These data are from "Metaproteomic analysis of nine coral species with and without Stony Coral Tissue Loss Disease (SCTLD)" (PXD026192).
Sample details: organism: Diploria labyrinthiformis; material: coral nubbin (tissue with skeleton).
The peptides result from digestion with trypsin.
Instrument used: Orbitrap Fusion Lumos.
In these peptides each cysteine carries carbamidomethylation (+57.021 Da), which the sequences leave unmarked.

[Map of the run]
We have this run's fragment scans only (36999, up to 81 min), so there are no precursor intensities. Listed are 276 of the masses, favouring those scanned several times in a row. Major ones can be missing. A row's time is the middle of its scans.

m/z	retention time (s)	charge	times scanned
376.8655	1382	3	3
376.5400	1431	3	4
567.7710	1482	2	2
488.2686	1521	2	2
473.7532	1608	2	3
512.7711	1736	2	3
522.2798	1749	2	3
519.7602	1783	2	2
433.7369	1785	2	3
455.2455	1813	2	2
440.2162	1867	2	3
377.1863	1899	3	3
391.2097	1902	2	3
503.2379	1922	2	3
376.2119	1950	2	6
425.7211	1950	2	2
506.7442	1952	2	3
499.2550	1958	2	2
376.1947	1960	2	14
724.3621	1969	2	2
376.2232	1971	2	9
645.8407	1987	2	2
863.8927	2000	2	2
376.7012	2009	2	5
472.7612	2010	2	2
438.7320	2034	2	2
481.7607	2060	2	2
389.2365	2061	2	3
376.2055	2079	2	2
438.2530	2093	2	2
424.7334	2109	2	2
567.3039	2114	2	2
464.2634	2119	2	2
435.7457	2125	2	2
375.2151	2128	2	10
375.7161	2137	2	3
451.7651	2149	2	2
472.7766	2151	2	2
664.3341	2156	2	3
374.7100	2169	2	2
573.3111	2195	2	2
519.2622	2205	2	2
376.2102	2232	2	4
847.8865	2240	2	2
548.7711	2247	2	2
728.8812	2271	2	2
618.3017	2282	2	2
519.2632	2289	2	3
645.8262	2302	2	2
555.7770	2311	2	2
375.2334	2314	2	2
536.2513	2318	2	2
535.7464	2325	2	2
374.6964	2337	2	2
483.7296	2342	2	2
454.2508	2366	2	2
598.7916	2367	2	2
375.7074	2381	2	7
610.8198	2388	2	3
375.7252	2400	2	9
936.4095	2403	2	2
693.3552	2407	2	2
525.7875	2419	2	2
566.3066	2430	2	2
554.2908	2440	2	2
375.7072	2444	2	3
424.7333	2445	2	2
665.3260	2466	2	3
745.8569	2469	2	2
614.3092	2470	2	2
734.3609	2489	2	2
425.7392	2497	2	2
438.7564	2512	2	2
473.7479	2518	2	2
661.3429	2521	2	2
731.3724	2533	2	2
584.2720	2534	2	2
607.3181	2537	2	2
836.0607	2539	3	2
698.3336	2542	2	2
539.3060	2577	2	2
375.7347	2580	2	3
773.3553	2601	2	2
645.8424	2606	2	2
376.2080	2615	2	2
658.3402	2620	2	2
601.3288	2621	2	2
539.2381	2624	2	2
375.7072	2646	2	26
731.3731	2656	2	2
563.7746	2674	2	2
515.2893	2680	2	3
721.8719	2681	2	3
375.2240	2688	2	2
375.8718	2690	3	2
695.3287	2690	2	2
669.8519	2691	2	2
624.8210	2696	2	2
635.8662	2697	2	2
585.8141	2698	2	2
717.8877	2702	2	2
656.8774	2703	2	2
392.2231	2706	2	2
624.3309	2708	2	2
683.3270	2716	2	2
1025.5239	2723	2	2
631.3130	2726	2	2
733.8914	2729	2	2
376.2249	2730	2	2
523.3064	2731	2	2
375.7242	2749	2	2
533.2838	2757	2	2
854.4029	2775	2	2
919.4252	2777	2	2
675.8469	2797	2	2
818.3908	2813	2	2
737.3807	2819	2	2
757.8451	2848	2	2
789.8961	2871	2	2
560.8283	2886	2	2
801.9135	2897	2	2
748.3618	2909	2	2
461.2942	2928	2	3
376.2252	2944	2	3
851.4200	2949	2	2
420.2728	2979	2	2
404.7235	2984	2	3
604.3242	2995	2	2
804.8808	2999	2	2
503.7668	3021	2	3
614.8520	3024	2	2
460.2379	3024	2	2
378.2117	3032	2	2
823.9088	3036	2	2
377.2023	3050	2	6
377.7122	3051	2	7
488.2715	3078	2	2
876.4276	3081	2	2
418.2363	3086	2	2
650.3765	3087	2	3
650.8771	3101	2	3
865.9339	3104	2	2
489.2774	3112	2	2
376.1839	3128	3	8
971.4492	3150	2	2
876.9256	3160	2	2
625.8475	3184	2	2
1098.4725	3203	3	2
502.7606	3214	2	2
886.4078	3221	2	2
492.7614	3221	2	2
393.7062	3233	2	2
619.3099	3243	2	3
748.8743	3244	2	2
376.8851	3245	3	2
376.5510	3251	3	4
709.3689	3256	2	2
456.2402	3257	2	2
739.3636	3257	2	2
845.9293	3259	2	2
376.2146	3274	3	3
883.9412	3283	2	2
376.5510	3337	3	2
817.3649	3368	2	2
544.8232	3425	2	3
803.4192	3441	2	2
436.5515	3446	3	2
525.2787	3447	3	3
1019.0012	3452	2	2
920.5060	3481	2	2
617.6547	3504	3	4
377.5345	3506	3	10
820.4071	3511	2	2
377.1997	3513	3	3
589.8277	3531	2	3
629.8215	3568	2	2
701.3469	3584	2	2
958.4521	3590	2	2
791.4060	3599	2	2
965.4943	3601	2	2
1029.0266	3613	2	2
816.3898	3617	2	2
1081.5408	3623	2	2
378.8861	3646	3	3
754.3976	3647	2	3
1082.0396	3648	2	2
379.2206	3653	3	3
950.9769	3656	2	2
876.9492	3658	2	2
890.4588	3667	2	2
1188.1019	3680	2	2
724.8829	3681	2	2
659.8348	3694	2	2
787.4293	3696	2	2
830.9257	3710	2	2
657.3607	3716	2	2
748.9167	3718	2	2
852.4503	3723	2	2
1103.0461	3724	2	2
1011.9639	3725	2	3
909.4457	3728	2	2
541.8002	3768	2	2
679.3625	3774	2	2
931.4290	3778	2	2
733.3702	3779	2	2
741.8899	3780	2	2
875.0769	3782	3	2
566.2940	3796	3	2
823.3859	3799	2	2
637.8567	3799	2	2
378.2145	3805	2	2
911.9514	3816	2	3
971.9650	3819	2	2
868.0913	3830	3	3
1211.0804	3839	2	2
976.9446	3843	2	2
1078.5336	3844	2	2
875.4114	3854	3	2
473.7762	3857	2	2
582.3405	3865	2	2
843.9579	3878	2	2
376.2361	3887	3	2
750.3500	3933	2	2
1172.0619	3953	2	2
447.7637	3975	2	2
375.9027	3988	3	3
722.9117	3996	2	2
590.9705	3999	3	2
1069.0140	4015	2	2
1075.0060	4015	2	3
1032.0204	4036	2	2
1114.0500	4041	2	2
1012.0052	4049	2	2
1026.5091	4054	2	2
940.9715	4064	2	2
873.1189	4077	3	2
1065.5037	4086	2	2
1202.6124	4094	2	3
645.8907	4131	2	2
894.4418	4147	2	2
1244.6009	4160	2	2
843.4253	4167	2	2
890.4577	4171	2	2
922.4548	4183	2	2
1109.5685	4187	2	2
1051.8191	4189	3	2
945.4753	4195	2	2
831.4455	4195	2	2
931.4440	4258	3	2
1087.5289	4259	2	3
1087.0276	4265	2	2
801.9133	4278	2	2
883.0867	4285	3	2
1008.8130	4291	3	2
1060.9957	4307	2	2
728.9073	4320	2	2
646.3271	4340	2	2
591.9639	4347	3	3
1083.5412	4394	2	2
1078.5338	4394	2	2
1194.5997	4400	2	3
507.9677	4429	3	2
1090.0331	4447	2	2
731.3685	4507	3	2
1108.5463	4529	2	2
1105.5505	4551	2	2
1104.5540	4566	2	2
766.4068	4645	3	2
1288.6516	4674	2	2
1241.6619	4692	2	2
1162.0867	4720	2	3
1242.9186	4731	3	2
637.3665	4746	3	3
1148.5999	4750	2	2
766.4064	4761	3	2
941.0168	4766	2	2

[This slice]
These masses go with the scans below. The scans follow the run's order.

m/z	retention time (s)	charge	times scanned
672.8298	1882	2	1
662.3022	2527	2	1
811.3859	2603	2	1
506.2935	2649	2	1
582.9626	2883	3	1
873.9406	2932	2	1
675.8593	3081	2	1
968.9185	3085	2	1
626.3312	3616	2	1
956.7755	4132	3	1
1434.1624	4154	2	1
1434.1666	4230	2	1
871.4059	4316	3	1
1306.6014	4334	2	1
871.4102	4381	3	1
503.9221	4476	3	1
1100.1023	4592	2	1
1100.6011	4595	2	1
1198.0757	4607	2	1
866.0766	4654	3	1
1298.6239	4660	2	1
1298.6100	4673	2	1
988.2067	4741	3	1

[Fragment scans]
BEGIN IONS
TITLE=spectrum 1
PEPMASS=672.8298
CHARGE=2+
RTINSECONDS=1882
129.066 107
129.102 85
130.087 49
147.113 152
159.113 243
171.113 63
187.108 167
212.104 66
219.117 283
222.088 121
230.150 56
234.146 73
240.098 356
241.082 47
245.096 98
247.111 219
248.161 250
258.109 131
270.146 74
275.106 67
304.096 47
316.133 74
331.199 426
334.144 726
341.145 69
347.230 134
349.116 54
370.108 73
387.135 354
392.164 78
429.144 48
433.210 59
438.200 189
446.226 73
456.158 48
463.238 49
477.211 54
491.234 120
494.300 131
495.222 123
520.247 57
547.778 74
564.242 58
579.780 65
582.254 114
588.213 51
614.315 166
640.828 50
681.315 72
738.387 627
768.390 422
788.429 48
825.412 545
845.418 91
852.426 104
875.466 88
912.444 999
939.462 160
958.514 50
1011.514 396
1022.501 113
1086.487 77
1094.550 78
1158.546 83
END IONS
Proposed peptide: SVM[Oxidation]VSGPGPADPSK - 99%
Assigned peaks: 129.102 [y1-H2O], 130.087 [y1-NH3], 147.113 [y1], 159.113 [a2], 187.108 [b2], 212.104 [GPG internal], 219.117 [VM[Oxidation]-CO internal], 234.146 [y2], 247.111 [VM[Oxidation] internal], 270.146 [b3-CH4SO], 316.133 [b3-H2O], 331.199 [y3], 334.144 [b3], 341.145 [GPAD internal], 433.210 [b4], 438.200 [PGPAD internal], 446.226 [y4], 520.247 [b5], 547.778 [y12-CH4SO++], 579.780 [y12++], 614.315 [y6], 640.828 [parent-CH4SO++], 768.390 [y8], 825.412 [y9], 912.444 [y10], 1011.514 [y11], 1094.550 [y12-CH4SO], 1158.546 [y12]

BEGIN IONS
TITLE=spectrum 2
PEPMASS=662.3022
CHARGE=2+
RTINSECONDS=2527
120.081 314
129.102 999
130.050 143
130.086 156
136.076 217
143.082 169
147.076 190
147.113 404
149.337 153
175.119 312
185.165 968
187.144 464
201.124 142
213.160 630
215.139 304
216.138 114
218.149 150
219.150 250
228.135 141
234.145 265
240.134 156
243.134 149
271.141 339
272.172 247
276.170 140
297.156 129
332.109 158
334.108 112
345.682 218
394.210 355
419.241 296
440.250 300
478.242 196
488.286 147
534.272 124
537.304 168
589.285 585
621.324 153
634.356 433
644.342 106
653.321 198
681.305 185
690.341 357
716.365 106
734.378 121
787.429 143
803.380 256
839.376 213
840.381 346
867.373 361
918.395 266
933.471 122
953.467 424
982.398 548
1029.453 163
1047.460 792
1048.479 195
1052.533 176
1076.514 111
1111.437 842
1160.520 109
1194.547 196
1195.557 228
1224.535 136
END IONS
Proposed peptide: VLEDGEM[Oxidation]DFPR - 99%
Assigned peaks: 120.081 [imm. F], 175.119 [y1], 185.165 [a2], 213.160 [b2], 272.172 [y2], 334.108 [GEM[Oxidation] internal], 419.241 [y3], 534.272 [y4], 681.305 [y5], 867.373 [y7], 918.395 [y8-CH4SO], 982.398 [y8], 1111.437 [y9], 1160.520 [y10-CH4SO], 1224.535 [y10]

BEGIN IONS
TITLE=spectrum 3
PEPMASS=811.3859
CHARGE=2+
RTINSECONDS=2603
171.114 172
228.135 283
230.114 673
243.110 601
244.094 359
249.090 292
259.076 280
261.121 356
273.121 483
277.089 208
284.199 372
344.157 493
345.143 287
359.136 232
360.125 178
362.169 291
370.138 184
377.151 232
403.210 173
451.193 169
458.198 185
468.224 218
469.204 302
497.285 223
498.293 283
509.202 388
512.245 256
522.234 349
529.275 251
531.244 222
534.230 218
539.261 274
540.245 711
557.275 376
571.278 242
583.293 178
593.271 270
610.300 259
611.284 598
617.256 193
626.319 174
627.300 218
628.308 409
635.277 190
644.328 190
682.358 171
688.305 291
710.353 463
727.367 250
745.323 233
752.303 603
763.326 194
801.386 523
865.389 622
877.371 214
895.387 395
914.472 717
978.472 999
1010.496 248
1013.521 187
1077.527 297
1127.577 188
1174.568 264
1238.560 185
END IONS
Proposed peptide: ASNAGGVAVSGLEM[Oxidation]TQN - 99%
Assigned peaks: 228.135 [GVA internal], 243.110 [y2-H2O], 244.094 [y2-NH3], 261.121 [y2], 273.121 [b3], 344.157 [b4], 345.143 [y3-NH3], 362.169 [y3], 377.151 [M[Oxidation]TQ internal], 458.198 [b6], 509.202 [y4], 529.275 [a7], 539.261 [b7-H2O], 540.245 [b7-NH3], 557.275 [b7], 610.300 [b8-H2O], 611.284 [b8-NH3], 628.308 [b8], 710.353 [b9-NH3], 727.367 [b9], 877.371 [y8-H2O], 895.387 [y8]

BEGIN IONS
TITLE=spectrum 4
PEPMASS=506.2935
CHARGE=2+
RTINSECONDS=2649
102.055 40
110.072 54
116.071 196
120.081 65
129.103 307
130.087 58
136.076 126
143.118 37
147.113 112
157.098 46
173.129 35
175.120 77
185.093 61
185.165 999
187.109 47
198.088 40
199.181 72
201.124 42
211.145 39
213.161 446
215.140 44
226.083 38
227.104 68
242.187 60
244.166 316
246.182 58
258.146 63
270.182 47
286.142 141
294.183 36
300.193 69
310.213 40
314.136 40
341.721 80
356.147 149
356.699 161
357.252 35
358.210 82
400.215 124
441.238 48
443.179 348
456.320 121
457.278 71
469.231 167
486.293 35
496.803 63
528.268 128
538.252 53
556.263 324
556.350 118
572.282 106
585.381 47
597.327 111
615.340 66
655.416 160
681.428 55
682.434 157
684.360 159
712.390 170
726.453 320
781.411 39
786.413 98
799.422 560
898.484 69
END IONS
Proposed peptide: DGIAVVVNPK - 90%
Assigned peaks: 129.103 [y1-H2O], 130.087 [y1-NH3], 147.113 [y1], 244.166 [y2], 258.146 [a3], 286.142 [b3], 358.210 [y3], 457.278 [y4], 556.350 [y5], 655.416 [y6], 726.453 [y7]

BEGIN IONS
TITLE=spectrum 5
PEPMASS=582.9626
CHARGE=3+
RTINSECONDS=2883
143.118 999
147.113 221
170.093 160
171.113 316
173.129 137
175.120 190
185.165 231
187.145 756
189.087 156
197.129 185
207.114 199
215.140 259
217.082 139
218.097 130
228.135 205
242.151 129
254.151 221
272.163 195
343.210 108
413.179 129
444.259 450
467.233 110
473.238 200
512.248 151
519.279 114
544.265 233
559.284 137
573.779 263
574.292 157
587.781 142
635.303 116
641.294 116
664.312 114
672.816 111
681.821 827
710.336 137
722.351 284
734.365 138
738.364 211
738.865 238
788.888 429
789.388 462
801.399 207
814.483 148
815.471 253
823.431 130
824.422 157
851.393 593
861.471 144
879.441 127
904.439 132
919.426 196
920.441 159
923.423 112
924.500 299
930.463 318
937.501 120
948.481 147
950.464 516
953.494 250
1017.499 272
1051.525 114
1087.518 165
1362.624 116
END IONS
Proposed peptide: GITISTSHVEYDTPAR - 99%
Assigned peaks: 143.118 [a2], 171.113 [b2], 175.120 [y1], 187.145 [IT-CO internal], 189.087 [ST internal], 197.129 [IT-H2O internal], 215.140 [IT internal], 217.082 [DT internal], 254.151 [b3-H2O], 272.163 [b3], 343.210 [y3], 413.179 [STSH internal], 444.259 [y4], 544.265 [y9++], 559.284 [y5], 587.781 [y10++], 672.816 [y12-H2O++], 681.821 [y12++], 722.351 [y6], 738.364 [y13++], 738.865 [y13++ isotope], 788.888 [y14++], 789.388 [y14++ isotope], 851.393 [y7], 950.464 [y8], 1087.518 [y9], 1362.624 [y12]

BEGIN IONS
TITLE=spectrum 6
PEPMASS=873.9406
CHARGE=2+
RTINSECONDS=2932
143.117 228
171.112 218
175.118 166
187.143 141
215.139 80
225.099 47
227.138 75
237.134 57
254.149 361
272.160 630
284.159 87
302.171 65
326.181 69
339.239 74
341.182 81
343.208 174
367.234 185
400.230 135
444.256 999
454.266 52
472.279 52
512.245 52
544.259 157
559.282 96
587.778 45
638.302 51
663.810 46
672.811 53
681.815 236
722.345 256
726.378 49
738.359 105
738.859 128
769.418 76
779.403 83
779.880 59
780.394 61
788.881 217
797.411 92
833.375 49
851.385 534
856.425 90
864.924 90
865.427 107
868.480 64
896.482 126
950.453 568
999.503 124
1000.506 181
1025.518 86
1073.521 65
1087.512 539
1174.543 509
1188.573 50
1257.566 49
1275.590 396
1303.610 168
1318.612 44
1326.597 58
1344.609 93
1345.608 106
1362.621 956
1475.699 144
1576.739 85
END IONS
Same neutral mass as scan 5, at another charge. Recurring here: scan 5's y8, y9, y9++, y10++, y12, y12++, y13++ and y14++.
Proposed peptide: GITISTSHVEYDTPAR - 99%
Assigned peaks: 143.117 [a2], 171.112 [b2], 175.118 [y1], 187.143 [IT-CO internal], 215.139 [IT internal], 225.099 [SH internal], 237.134 [HV internal], 254.149 [b3-H2O], 272.160 [b3], 284.159 [TIS-H2O internal], 302.171 [TIS internal], 326.181 [y3-NH3], 343.208 [y3], 367.234 [b4-H2O], 444.256 [y4], 454.266 [b5-H2O], 472.279 [b5], 544.259 [y9++], 559.282 [y5], 587.778 [y10++], 638.302 [y11++], 672.811 [y12-H2O++], 681.815 [y12++], 722.345 [y6], 738.359 [y13++], 738.859 [y13++ isotope], 769.418 [a8], 779.403 [b8-H2O], 779.880 [y14-H2O++], 788.881 [y14++], 797.411 [b8], 833.375 [y7-H2O], 851.385 [y7], 864.924 [parent-H2O++], 865.427 [parent-NH3++], 868.480 [a9], 896.482 [b9], 950.453 [y8], 1025.518 [b10], 1087.512 [y9], 1174.543 [y10], 1188.573 [b11], 1275.590 [y11], 1303.610 [b12], 1344.609 [y12-H2O], 1345.608 [y12-NH3], 1362.621 [y12], 1475.699 [y13], 1576.739 [y14]

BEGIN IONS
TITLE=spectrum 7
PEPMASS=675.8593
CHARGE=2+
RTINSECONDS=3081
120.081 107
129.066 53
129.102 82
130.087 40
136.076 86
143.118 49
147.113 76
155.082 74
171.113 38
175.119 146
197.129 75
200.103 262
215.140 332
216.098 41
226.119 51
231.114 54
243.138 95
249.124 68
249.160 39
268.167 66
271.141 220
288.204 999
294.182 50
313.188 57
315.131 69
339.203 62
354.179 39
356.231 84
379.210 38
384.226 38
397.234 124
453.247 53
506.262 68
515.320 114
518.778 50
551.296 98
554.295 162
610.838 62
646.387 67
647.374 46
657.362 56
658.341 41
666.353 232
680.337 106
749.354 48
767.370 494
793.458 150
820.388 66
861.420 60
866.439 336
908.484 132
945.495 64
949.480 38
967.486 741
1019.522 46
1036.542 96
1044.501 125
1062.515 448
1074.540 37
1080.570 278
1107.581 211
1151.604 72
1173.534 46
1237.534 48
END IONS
Proposed peptide: GAAALTVSEATFGR - 99%
Assigned peaks: 120.081 [imm. F], 129.066 [b2], 175.119 [y1], 200.103 [b3], 271.141 [b4], 356.231 [a5], 379.210 [y3], 384.226 [b5], 551.296 [y5], 680.337 [y6], 749.354 [y7-H2O], 767.370 [y7], 866.439 [y8], 949.480 [y9-H2O], 967.486 [y9], 1080.570 [y10], 1151.604 [y11]

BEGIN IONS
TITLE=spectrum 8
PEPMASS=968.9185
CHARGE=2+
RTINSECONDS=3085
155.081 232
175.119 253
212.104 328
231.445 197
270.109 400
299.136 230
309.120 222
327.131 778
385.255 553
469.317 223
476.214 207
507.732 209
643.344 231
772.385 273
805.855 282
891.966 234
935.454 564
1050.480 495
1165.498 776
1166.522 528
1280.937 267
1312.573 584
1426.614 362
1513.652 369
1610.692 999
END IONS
Proposed peptide: GPGDPSNFDDYEEEPLR - 99%
Assigned peaks: 155.081 [b2], 175.119 [y1], 212.104 [b3], 270.109 [PGD internal], 299.136 [a4], 309.120 [b4-H2O], 327.131 [b4], 385.255 [y3], 643.344 [y5], 772.385 [y6], 805.855 [y13++], 935.454 [y7], 1050.480 [y8], 1165.498 [y9], 1312.573 [y10], 1426.614 [y11], 1513.652 [y12], 1610.692 [y13]

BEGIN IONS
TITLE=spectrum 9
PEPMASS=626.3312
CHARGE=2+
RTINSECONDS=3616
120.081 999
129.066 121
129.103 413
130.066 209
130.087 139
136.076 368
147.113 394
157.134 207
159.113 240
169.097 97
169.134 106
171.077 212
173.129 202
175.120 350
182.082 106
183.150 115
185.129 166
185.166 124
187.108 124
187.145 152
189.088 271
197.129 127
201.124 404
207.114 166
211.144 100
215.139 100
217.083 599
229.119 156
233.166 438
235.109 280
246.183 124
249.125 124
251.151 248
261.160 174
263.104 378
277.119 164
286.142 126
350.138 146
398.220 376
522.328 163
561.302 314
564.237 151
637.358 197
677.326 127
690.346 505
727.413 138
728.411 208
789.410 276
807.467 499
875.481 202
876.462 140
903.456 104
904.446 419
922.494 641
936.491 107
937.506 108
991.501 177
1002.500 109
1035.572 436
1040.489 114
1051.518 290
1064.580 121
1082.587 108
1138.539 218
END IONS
Proposed peptide: TDLDGLDYIVK - 99%
Assigned peaks: 129.103 [y1-H2O], 130.087 [y1-NH3], 136.076 [imm. Y], 147.113 [y1], 189.088 [a2], 217.083 [b2], 246.183 [y2], 286.142 [LDG internal], 522.328 [y4], 637.358 [y5], 807.467 [y7], 922.494 [y8], 1035.572 [y9]

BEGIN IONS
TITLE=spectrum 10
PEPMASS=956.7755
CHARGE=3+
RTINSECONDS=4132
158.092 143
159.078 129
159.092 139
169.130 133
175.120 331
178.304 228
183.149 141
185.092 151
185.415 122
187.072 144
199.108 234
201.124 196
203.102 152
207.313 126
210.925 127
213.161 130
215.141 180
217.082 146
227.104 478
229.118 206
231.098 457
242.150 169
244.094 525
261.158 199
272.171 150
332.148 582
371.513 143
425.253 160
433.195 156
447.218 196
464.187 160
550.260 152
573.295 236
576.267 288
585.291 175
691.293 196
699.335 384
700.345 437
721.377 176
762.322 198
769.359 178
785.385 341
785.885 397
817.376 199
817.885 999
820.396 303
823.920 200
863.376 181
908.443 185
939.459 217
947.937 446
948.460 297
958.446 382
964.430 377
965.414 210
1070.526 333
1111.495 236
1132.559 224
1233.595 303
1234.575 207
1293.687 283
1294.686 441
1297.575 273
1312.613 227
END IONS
Proposed peptide: VEIQDGLYGVGFYEGEFTTADEGENK with an M+1 precursor - 90%
Assigned peaks: 201.124 [a2], 229.118 [b2], 261.158 [y2], 447.218 [y4], 576.267 [y5], 585.291 [b5], 691.293 [y6], 762.322 [y7], 863.376 [y8], 958.446 [b9-NH3], 964.430 [y9], 1111.495 [y10], 1297.575 [y12]

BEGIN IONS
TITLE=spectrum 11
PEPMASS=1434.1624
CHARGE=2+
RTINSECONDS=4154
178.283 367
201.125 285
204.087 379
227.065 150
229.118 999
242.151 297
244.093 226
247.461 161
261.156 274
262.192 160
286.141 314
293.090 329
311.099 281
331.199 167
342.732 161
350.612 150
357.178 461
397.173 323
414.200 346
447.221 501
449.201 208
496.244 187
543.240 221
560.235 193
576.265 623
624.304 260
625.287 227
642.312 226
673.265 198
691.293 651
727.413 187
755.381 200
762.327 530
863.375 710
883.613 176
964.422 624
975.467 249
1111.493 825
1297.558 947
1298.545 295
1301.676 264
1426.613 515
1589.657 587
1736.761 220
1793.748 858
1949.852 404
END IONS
Proposed peptide: VEIQDGLYGVGFYEGEFTTADEGENK - 99%
Assigned peaks: 201.125 [a2], 229.118 [b2], 242.151 [IQ internal], 244.093 [QD internal], 261.156 [y2], 286.141 [DGL internal], 357.178 [IQD internal], 414.200 [IQDG internal], 447.221 [y4], 449.201 [DGLY internal], 576.265 [y5], 624.304 [b6-H2O], 625.287 [b6-NH3], 642.312 [b6], 691.293 [y6], 762.327 [y7], 863.375 [y8], 964.422 [y9], 975.467 [b9], 1111.493 [y10], 1297.558 [y12], 1426.613 [y13], 1589.657 [y14], 1793.748 [y16], 1949.852 [y18]

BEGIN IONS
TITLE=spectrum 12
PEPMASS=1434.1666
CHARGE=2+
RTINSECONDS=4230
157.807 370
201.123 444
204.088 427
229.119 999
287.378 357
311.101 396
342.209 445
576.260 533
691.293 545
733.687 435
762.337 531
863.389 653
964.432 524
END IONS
The same precursor as scan 11. The peaks in common include that scan's b2, y5, y6, y7, y8 and y9.
Proposed peptide: VEIQDGLYGVGFYEGEFTTADEGENK - 90%
Assigned peaks: 201.123 [a2], 229.119 [b2], 342.209 [b3], 576.260 [y5], 691.293 [y6], 762.337 [y7], 863.389 [y8], 964.432 [y9]

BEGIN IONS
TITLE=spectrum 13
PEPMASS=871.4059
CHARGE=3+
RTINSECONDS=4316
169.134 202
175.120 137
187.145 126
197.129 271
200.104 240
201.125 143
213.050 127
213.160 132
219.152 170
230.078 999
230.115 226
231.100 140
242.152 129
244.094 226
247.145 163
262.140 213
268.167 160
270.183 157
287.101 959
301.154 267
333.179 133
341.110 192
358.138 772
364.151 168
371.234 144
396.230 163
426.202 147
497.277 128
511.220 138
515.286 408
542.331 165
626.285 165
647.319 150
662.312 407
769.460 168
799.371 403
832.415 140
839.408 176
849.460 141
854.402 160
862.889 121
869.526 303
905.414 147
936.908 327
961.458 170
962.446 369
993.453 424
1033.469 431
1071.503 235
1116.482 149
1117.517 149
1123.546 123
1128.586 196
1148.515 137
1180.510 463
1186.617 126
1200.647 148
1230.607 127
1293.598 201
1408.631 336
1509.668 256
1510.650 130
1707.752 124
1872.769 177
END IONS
Proposed peptide: NDGALGVITDFTDIM[Oxidation]AYHGNSAADK - 99%
Assigned peaks: 213.050 [b2-NH3], 213.160 [VI internal], 230.078 [b2], 230.115 [SAA internal], 242.152 [GAL internal], 244.094 [DGA internal], 262.140 [y2], 270.183 [LGV internal], 287.101 [b3], 333.179 [y3], 341.110 [b4-NH3], 358.138 [b4], 364.151 [TDF internal], 371.234 [GVIT internal], 511.220 [b6-NH3], 662.312 [y7], 799.371 [y8], 936.908 [y17++], 961.458 [y18-CH4SO++], 962.446 [y9], 993.453 [y18++], 1033.469 [y10], 1071.503 [y20++], 1180.510 [y11], 1293.598 [y12], 1408.631 [y13], 1509.668 [y14]

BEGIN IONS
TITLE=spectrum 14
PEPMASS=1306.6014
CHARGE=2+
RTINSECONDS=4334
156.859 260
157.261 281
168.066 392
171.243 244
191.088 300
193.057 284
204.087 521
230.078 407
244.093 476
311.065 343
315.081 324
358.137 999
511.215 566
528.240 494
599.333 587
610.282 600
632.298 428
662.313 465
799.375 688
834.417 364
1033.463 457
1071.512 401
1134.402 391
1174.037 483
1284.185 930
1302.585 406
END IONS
Same neutral mass as scan 13, at another charge and at about the same time. Recurring here: that scan's b2, b4, y7, y8, y10 and y20++.
Proposed peptide: NDGALGVITDFTDIM[Oxidation]AYHGNSAADK - 90%
Assigned peaks: 230.078 [b2], 244.093 [DGA internal], 358.137 [b4], 511.215 [b6-NH3], 528.240 [b6], 610.282 [b7-NH3], 662.313 [y7], 799.375 [y8], 1033.463 [y10], 1071.512 [y20++], 1302.585 [b13-NH3]

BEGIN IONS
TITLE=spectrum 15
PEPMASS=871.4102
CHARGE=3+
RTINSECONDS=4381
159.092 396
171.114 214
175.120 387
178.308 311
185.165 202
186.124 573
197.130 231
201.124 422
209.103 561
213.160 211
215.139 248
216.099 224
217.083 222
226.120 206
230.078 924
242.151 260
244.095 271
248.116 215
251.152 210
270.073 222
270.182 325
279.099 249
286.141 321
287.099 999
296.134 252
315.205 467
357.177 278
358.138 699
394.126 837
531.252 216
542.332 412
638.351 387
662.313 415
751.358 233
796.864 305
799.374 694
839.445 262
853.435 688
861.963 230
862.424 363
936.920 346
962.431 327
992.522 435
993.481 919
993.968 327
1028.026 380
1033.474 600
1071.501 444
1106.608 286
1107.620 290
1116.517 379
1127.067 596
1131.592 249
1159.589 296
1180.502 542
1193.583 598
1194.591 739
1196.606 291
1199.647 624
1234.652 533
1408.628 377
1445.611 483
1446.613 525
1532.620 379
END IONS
Same precursor as scan 13. The peaks in common include scan 13's y7, y8, y9, y10, y11, y13, y17++ and y20++.
Proposed peptide: NDGALGVITDFTDIM[Oxidation]AYHGNSAADK - 90%
Assigned peaks: 230.078 [b2], 242.151 [GAL internal], 244.095 [DGA internal], 270.073 [b3-NH3], 270.182 [LGV internal], 287.099 [b3], 357.177 [DGAL internal], 358.138 [b4], 662.313 [y7], 799.374 [y8], 936.920 [y17++], 962.431 [y9], 1033.474 [y10], 1071.501 [y20++], 1116.517 [y11-CH4SO], 1180.502 [y11], 1408.628 [y13]

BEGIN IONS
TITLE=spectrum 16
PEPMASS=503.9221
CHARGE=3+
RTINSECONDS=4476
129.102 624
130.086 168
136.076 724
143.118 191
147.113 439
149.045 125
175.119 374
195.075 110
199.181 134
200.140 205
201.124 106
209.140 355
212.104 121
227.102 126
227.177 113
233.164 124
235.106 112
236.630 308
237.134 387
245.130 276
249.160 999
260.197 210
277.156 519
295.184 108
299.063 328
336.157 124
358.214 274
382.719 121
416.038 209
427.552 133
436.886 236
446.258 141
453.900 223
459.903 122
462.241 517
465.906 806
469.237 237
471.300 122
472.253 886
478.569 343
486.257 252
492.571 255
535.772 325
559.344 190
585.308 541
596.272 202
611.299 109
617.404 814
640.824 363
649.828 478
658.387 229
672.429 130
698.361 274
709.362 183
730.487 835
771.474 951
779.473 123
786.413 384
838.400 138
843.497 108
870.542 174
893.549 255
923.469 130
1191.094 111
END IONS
Proposed peptide: NPEVFHGEKPAER - 99%
Assigned peaks: 175.119 [y1], 195.075 [b2-NH3], 212.104 [b2], 236.630 [y4++], 462.241 [y8++], 465.906 [y12+++], 472.253 [y4], 535.772 [y9++], 585.308 [y10++], 640.824 [y11-H2O++], 649.828 [y11++], 698.361 [y12++], 786.413 [y7], 923.469 [y8]

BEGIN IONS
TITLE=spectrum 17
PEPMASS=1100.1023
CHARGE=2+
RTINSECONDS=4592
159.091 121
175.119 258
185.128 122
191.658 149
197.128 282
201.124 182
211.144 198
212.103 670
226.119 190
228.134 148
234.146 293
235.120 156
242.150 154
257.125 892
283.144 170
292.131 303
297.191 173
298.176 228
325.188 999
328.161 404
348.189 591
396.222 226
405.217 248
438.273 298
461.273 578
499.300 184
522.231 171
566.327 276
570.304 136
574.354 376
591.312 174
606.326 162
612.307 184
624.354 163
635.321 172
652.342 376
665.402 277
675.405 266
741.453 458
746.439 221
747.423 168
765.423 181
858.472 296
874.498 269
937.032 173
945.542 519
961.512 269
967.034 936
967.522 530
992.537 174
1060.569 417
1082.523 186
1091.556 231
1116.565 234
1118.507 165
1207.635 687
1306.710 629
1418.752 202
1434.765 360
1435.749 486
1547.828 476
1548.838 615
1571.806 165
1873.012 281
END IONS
Proposed peptide: AGQAPNILQVFDAGAATIINSK - 99%
Assigned peaks: 212.103 [PN internal], 228.134 [NI internal], 234.146 [y2], 242.150 [LQ internal], 257.125 [b3], 325.188 [PNI internal], 328.161 [b4], 348.189 [y3], 438.273 [PNIL internal], 461.273 [y4], 522.231 [b6-NH3], 566.327 [PNILQ internal], 574.354 [y5], 635.321 [b7-NH3], 652.342 [b7], 665.402 [PNILQV internal], 675.405 [y6], 746.439 [y7], 747.423 [b8-H2O], 765.423 [b8], 874.498 [y9], 945.542 [y10], 992.537 [b10], 1060.569 [y11], 1207.635 [y12], 1306.710 [y13], 1434.765 [y14], 1435.749 [b15-H2O], 1547.828 [y15], 1548.838 [y15 isotope]

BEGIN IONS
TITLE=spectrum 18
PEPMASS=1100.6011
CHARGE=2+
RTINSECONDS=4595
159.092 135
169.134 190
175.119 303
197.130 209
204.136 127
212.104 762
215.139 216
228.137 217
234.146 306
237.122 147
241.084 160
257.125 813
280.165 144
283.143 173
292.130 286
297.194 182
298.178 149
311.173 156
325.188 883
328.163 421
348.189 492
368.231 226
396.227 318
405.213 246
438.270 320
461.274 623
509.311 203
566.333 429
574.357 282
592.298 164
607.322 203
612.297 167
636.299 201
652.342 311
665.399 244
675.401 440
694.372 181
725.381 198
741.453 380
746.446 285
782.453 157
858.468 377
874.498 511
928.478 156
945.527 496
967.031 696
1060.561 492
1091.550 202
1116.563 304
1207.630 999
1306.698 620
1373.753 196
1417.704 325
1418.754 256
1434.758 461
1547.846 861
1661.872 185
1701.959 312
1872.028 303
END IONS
Proposed peptide: AGQAPNILQVFDAGAATIINSK with an M+1 precursor - 99%
Assigned peaks: 197.130 [TI-H2O internal], 212.104 [PN internal], 215.139 [TI internal], 228.137 [NI internal], 234.146 [y2], 257.125 [b3], 283.143 [APN internal], 325.188 [PNI internal], 328.163 [b4], 348.189 [y3], 396.227 [APNI internal], 438.270 [PNIL internal], 461.274 [y4], 566.333 [PNILQ internal], 574.357 [y5], 652.342 [b7], 665.399 [PNILQV internal], 675.401 [y6], 746.446 [y7], 874.498 [y9], 945.527 [y10], 1060.561 [y11], 1207.630 [y12], 1306.698 [y13], 1434.758 [y14], 1547.846 [y15], 1872.028 [y18]

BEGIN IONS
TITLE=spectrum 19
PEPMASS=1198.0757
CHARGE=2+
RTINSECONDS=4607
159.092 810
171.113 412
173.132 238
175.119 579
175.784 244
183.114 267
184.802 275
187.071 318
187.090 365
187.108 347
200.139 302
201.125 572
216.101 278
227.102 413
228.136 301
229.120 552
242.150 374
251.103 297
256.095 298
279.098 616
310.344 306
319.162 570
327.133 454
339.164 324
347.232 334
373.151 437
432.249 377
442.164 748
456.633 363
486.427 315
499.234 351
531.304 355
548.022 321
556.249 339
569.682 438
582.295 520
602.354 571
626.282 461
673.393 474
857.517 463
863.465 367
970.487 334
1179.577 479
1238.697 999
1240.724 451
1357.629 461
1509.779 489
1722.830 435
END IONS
Proposed peptide: GEWEGIDVEYCQAIAAAVLGDK with an M+1 precursor - 90%
Assigned peaks: 159.092 [imm. W], 187.071 [b2], 242.150 [AAV internal], 319.162 [y3], 373.151 [b3], 432.249 [y4], 531.304 [y5], 602.354 [y6], 673.393 [y7], 857.517 [y9], 1722.830 [y16]

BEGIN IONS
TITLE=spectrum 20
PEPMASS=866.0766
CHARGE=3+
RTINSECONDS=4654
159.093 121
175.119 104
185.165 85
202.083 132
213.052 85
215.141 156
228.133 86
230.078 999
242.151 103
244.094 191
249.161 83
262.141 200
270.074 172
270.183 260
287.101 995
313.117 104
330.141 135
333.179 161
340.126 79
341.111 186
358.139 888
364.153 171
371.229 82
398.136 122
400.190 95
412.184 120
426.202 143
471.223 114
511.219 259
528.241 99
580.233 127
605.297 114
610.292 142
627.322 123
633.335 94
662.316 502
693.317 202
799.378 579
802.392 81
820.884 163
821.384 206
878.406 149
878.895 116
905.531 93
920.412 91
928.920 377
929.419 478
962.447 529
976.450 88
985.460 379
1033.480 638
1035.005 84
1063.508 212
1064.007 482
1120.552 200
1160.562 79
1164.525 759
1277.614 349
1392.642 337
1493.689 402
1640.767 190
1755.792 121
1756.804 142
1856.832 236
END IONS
Compared with scan 14, this peptide measures about 15.98 Da lighter. The peaks in common include scan 14's b2, b4, b6, y7, y8 and y10. Shifted by that mass, divided by the ion's charge: that scan's y20++ to 1063.508.
Proposed peptide: NDGALGVITDFTDIMAYHGNSAADK - 99%
Assigned peaks: 202.083 [a2], 213.052 [b2-NH3], 215.141 [IT internal], 230.078 [b2], 242.151 [GAL internal], 244.094 [DGA internal], 262.141 [y2], 270.074 [b3-NH3], 270.183 [LGV internal], 287.101 [b3], 333.179 [y3], 340.126 [b4-H2O], 341.111 [b4-NH3], 358.139 [b4], 364.153 [TDF internal], 400.190 [y8++], 471.223 [b5], 511.219 [b6-NH3], 528.241 [b6], 605.297 [y6], 610.292 [b7-NH3], 627.322 [b7], 662.316 [y7], 799.378 [y8], 820.884 [y15++], 821.384 [y15++ isotope], 878.406 [y16++], 920.412 [y17-NH3++], 928.920 [y17++], 929.419 [y17++ isotope], 962.447 [y9], 976.450 [y18-H2O++], 985.460 [y18++], 1033.480 [y10], 1035.005 [y19++], 1063.508 [y20++], 1064.007 [y20++ isotope], 1164.525 [y11], 1277.614 [y12], 1392.642 [y13], 1493.689 [y14], 1640.767 [y15], 1755.792 [y16], 1756.804 [y16 isotope], 1856.832 [y17]

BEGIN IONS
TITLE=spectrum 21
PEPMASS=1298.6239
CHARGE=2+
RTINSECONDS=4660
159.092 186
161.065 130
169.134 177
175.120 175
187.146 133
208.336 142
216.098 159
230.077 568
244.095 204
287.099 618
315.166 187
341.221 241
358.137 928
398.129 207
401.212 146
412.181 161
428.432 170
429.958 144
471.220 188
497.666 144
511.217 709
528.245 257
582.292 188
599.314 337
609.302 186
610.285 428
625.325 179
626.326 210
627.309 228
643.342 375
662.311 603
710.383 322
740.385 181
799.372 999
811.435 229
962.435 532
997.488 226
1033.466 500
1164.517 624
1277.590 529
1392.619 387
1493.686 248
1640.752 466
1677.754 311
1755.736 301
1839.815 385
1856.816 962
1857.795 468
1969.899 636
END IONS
The same neutral mass as scan 20, in a different charge state and at about the same time. Shared peaks include scan 20's y9, y10, y11, y12, y13, y14, y15 and y17.
Proposed peptide: NDGALGVITDFTDIMAYHGNSAADK - 90%
Assigned peaks: 230.077 [b2], 244.095 [DGA internal], 287.099 [b3], 315.166 [y3-H2O], 341.221 [ALGV internal], 358.137 [b4], 471.220 [b5], 511.217 [b6-NH3], 528.245 [b6], 599.314 [a7], 609.302 [b7-H2O], 610.285 [b7-NH3], 627.309 [b7], 662.311 [y7], 740.385 [b8], 799.372 [y8], 962.435 [y9], 1033.466 [y10], 1164.517 [y11], 1277.590 [y12], 1392.619 [y13], 1493.686 [y14], 1640.752 [y15], 1856.816 [y17], 1969.899 [y18]

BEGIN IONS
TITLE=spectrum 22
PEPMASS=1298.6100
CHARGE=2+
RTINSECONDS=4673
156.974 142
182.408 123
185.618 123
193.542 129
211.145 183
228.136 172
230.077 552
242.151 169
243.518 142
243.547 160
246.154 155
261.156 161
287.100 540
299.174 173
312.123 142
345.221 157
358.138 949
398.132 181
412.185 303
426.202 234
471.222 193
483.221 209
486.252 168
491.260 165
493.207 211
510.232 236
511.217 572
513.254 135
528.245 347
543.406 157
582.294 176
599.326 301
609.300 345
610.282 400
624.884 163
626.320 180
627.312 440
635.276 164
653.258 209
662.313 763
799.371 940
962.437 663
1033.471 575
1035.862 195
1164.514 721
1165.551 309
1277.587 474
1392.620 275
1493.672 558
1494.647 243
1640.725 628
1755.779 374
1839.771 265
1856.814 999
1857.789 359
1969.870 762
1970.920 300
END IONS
Same neutral mass as scan 20, in a different charge state and at about the same time. Recurring here: that scan's y9, y10, y11, y12, y13, y14, y16 and y17.
Proposed peptide: NDGALGVITDFTDIMAYHGNSAADK - 99%
Assigned peaks: 230.077 [b2], 242.151 [GAL internal], 287.100 [b3], 299.174 [GALG internal], 358.138 [b4], 471.222 [b5], 510.232 [b6-H2O], 511.217 [b6-NH3], 528.245 [b6], 609.300 [b7-H2O], 610.282 [b7-NH3], 627.312 [b7], 662.313 [y7], 799.371 [y8], 962.437 [y9], 1033.471 [y10], 1164.514 [y11], 1277.587 [y12], 1392.620 [y13], 1493.672 [y14], 1640.725 [y15], 1755.779 [y16], 1839.771 [y17-NH3], 1856.814 [y17]

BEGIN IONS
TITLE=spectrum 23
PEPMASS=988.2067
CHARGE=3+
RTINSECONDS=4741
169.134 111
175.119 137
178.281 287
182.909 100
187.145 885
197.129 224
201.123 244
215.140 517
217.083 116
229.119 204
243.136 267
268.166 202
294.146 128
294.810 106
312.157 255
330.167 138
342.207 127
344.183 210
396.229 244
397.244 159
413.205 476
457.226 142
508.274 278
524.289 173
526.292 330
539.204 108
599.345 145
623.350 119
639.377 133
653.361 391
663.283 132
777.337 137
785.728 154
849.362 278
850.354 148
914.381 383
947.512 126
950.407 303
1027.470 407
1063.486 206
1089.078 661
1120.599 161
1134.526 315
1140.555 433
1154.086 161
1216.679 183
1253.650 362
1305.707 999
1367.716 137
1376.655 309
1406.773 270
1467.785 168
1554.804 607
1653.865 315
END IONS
Proposed peptide: TIESILEPVAQQVSTLIILHEEAEDGK - 90%
Assigned peaks: 187.145 [a2], 197.129 [b2-H2O], 201.123 [SI internal], 215.140 [b2], 217.083 [ES internal], 243.136 [IE internal], 268.166 [PVA internal], 312.157 [IES-H2O internal], 330.167 [IES internal], 344.183 [b3], 413.205 [b4-H2O], 526.292 [b5-H2O], 623.350 [PVAQQV internal], 639.377 [b6-H2O], 777.337 [y7], 914.381 [y8], 1027.470 [y9], 1089.078 [y20++], 1140.555 [y10], 1253.650 [y11], 1467.785 [y13], 1554.804 [y14], 1653.865 [y15]

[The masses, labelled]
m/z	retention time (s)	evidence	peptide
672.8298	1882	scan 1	SVM[Oxidation]VSGPGPADPSK
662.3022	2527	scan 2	VLEDGEM[Oxidation]DFPR
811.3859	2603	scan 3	ASNAGGVAVSGLEM[Oxidation]TQN
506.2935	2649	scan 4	DGIAVVVNPK
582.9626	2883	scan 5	GITISTSHVEYDTPAR
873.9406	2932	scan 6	GITISTSHVEYDTPAR
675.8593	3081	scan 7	GAAALTVSEATFGR
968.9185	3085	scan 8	GPGDPSNFDDYEEEPLR
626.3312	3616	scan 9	TDLDGLDYIVK
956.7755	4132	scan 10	VEIQDGLYGVGFYEGEFTTADEGENK with an M+1 precursor
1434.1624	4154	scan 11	VEIQDGLYGVGFYEGEFTTADEGENK
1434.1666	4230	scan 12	VEIQDGLYGVGFYEGEFTTADEGENK
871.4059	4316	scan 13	NDGALGVITDFTDIM[Oxidation]AYHGNSAADK
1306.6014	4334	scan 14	NDGALGVITDFTDIM[Oxidation]AYHGNSAADK
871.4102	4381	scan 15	NDGALGVITDFTDIM[Oxidation]AYHGNSAADK
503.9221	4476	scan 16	NPEVFHGEKPAER
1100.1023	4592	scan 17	AGQAPNILQVFDAGAATIINSK
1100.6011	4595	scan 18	AGQAPNILQVFDAGAATIINSK with an M+1 precursor
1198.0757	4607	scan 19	GEWEGIDVEYCQAIAAAVLGDK with an M+1 precursor
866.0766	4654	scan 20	NDGALGVITDFTDIMAYHGNSAADK
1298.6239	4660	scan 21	NDGALGVITDFTDIMAYHGNSAADK
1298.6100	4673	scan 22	NDGALGVITDFTDIMAYHGNSAADK
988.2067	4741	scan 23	TIESILEPVAQQVSTLIILHEEAEDGK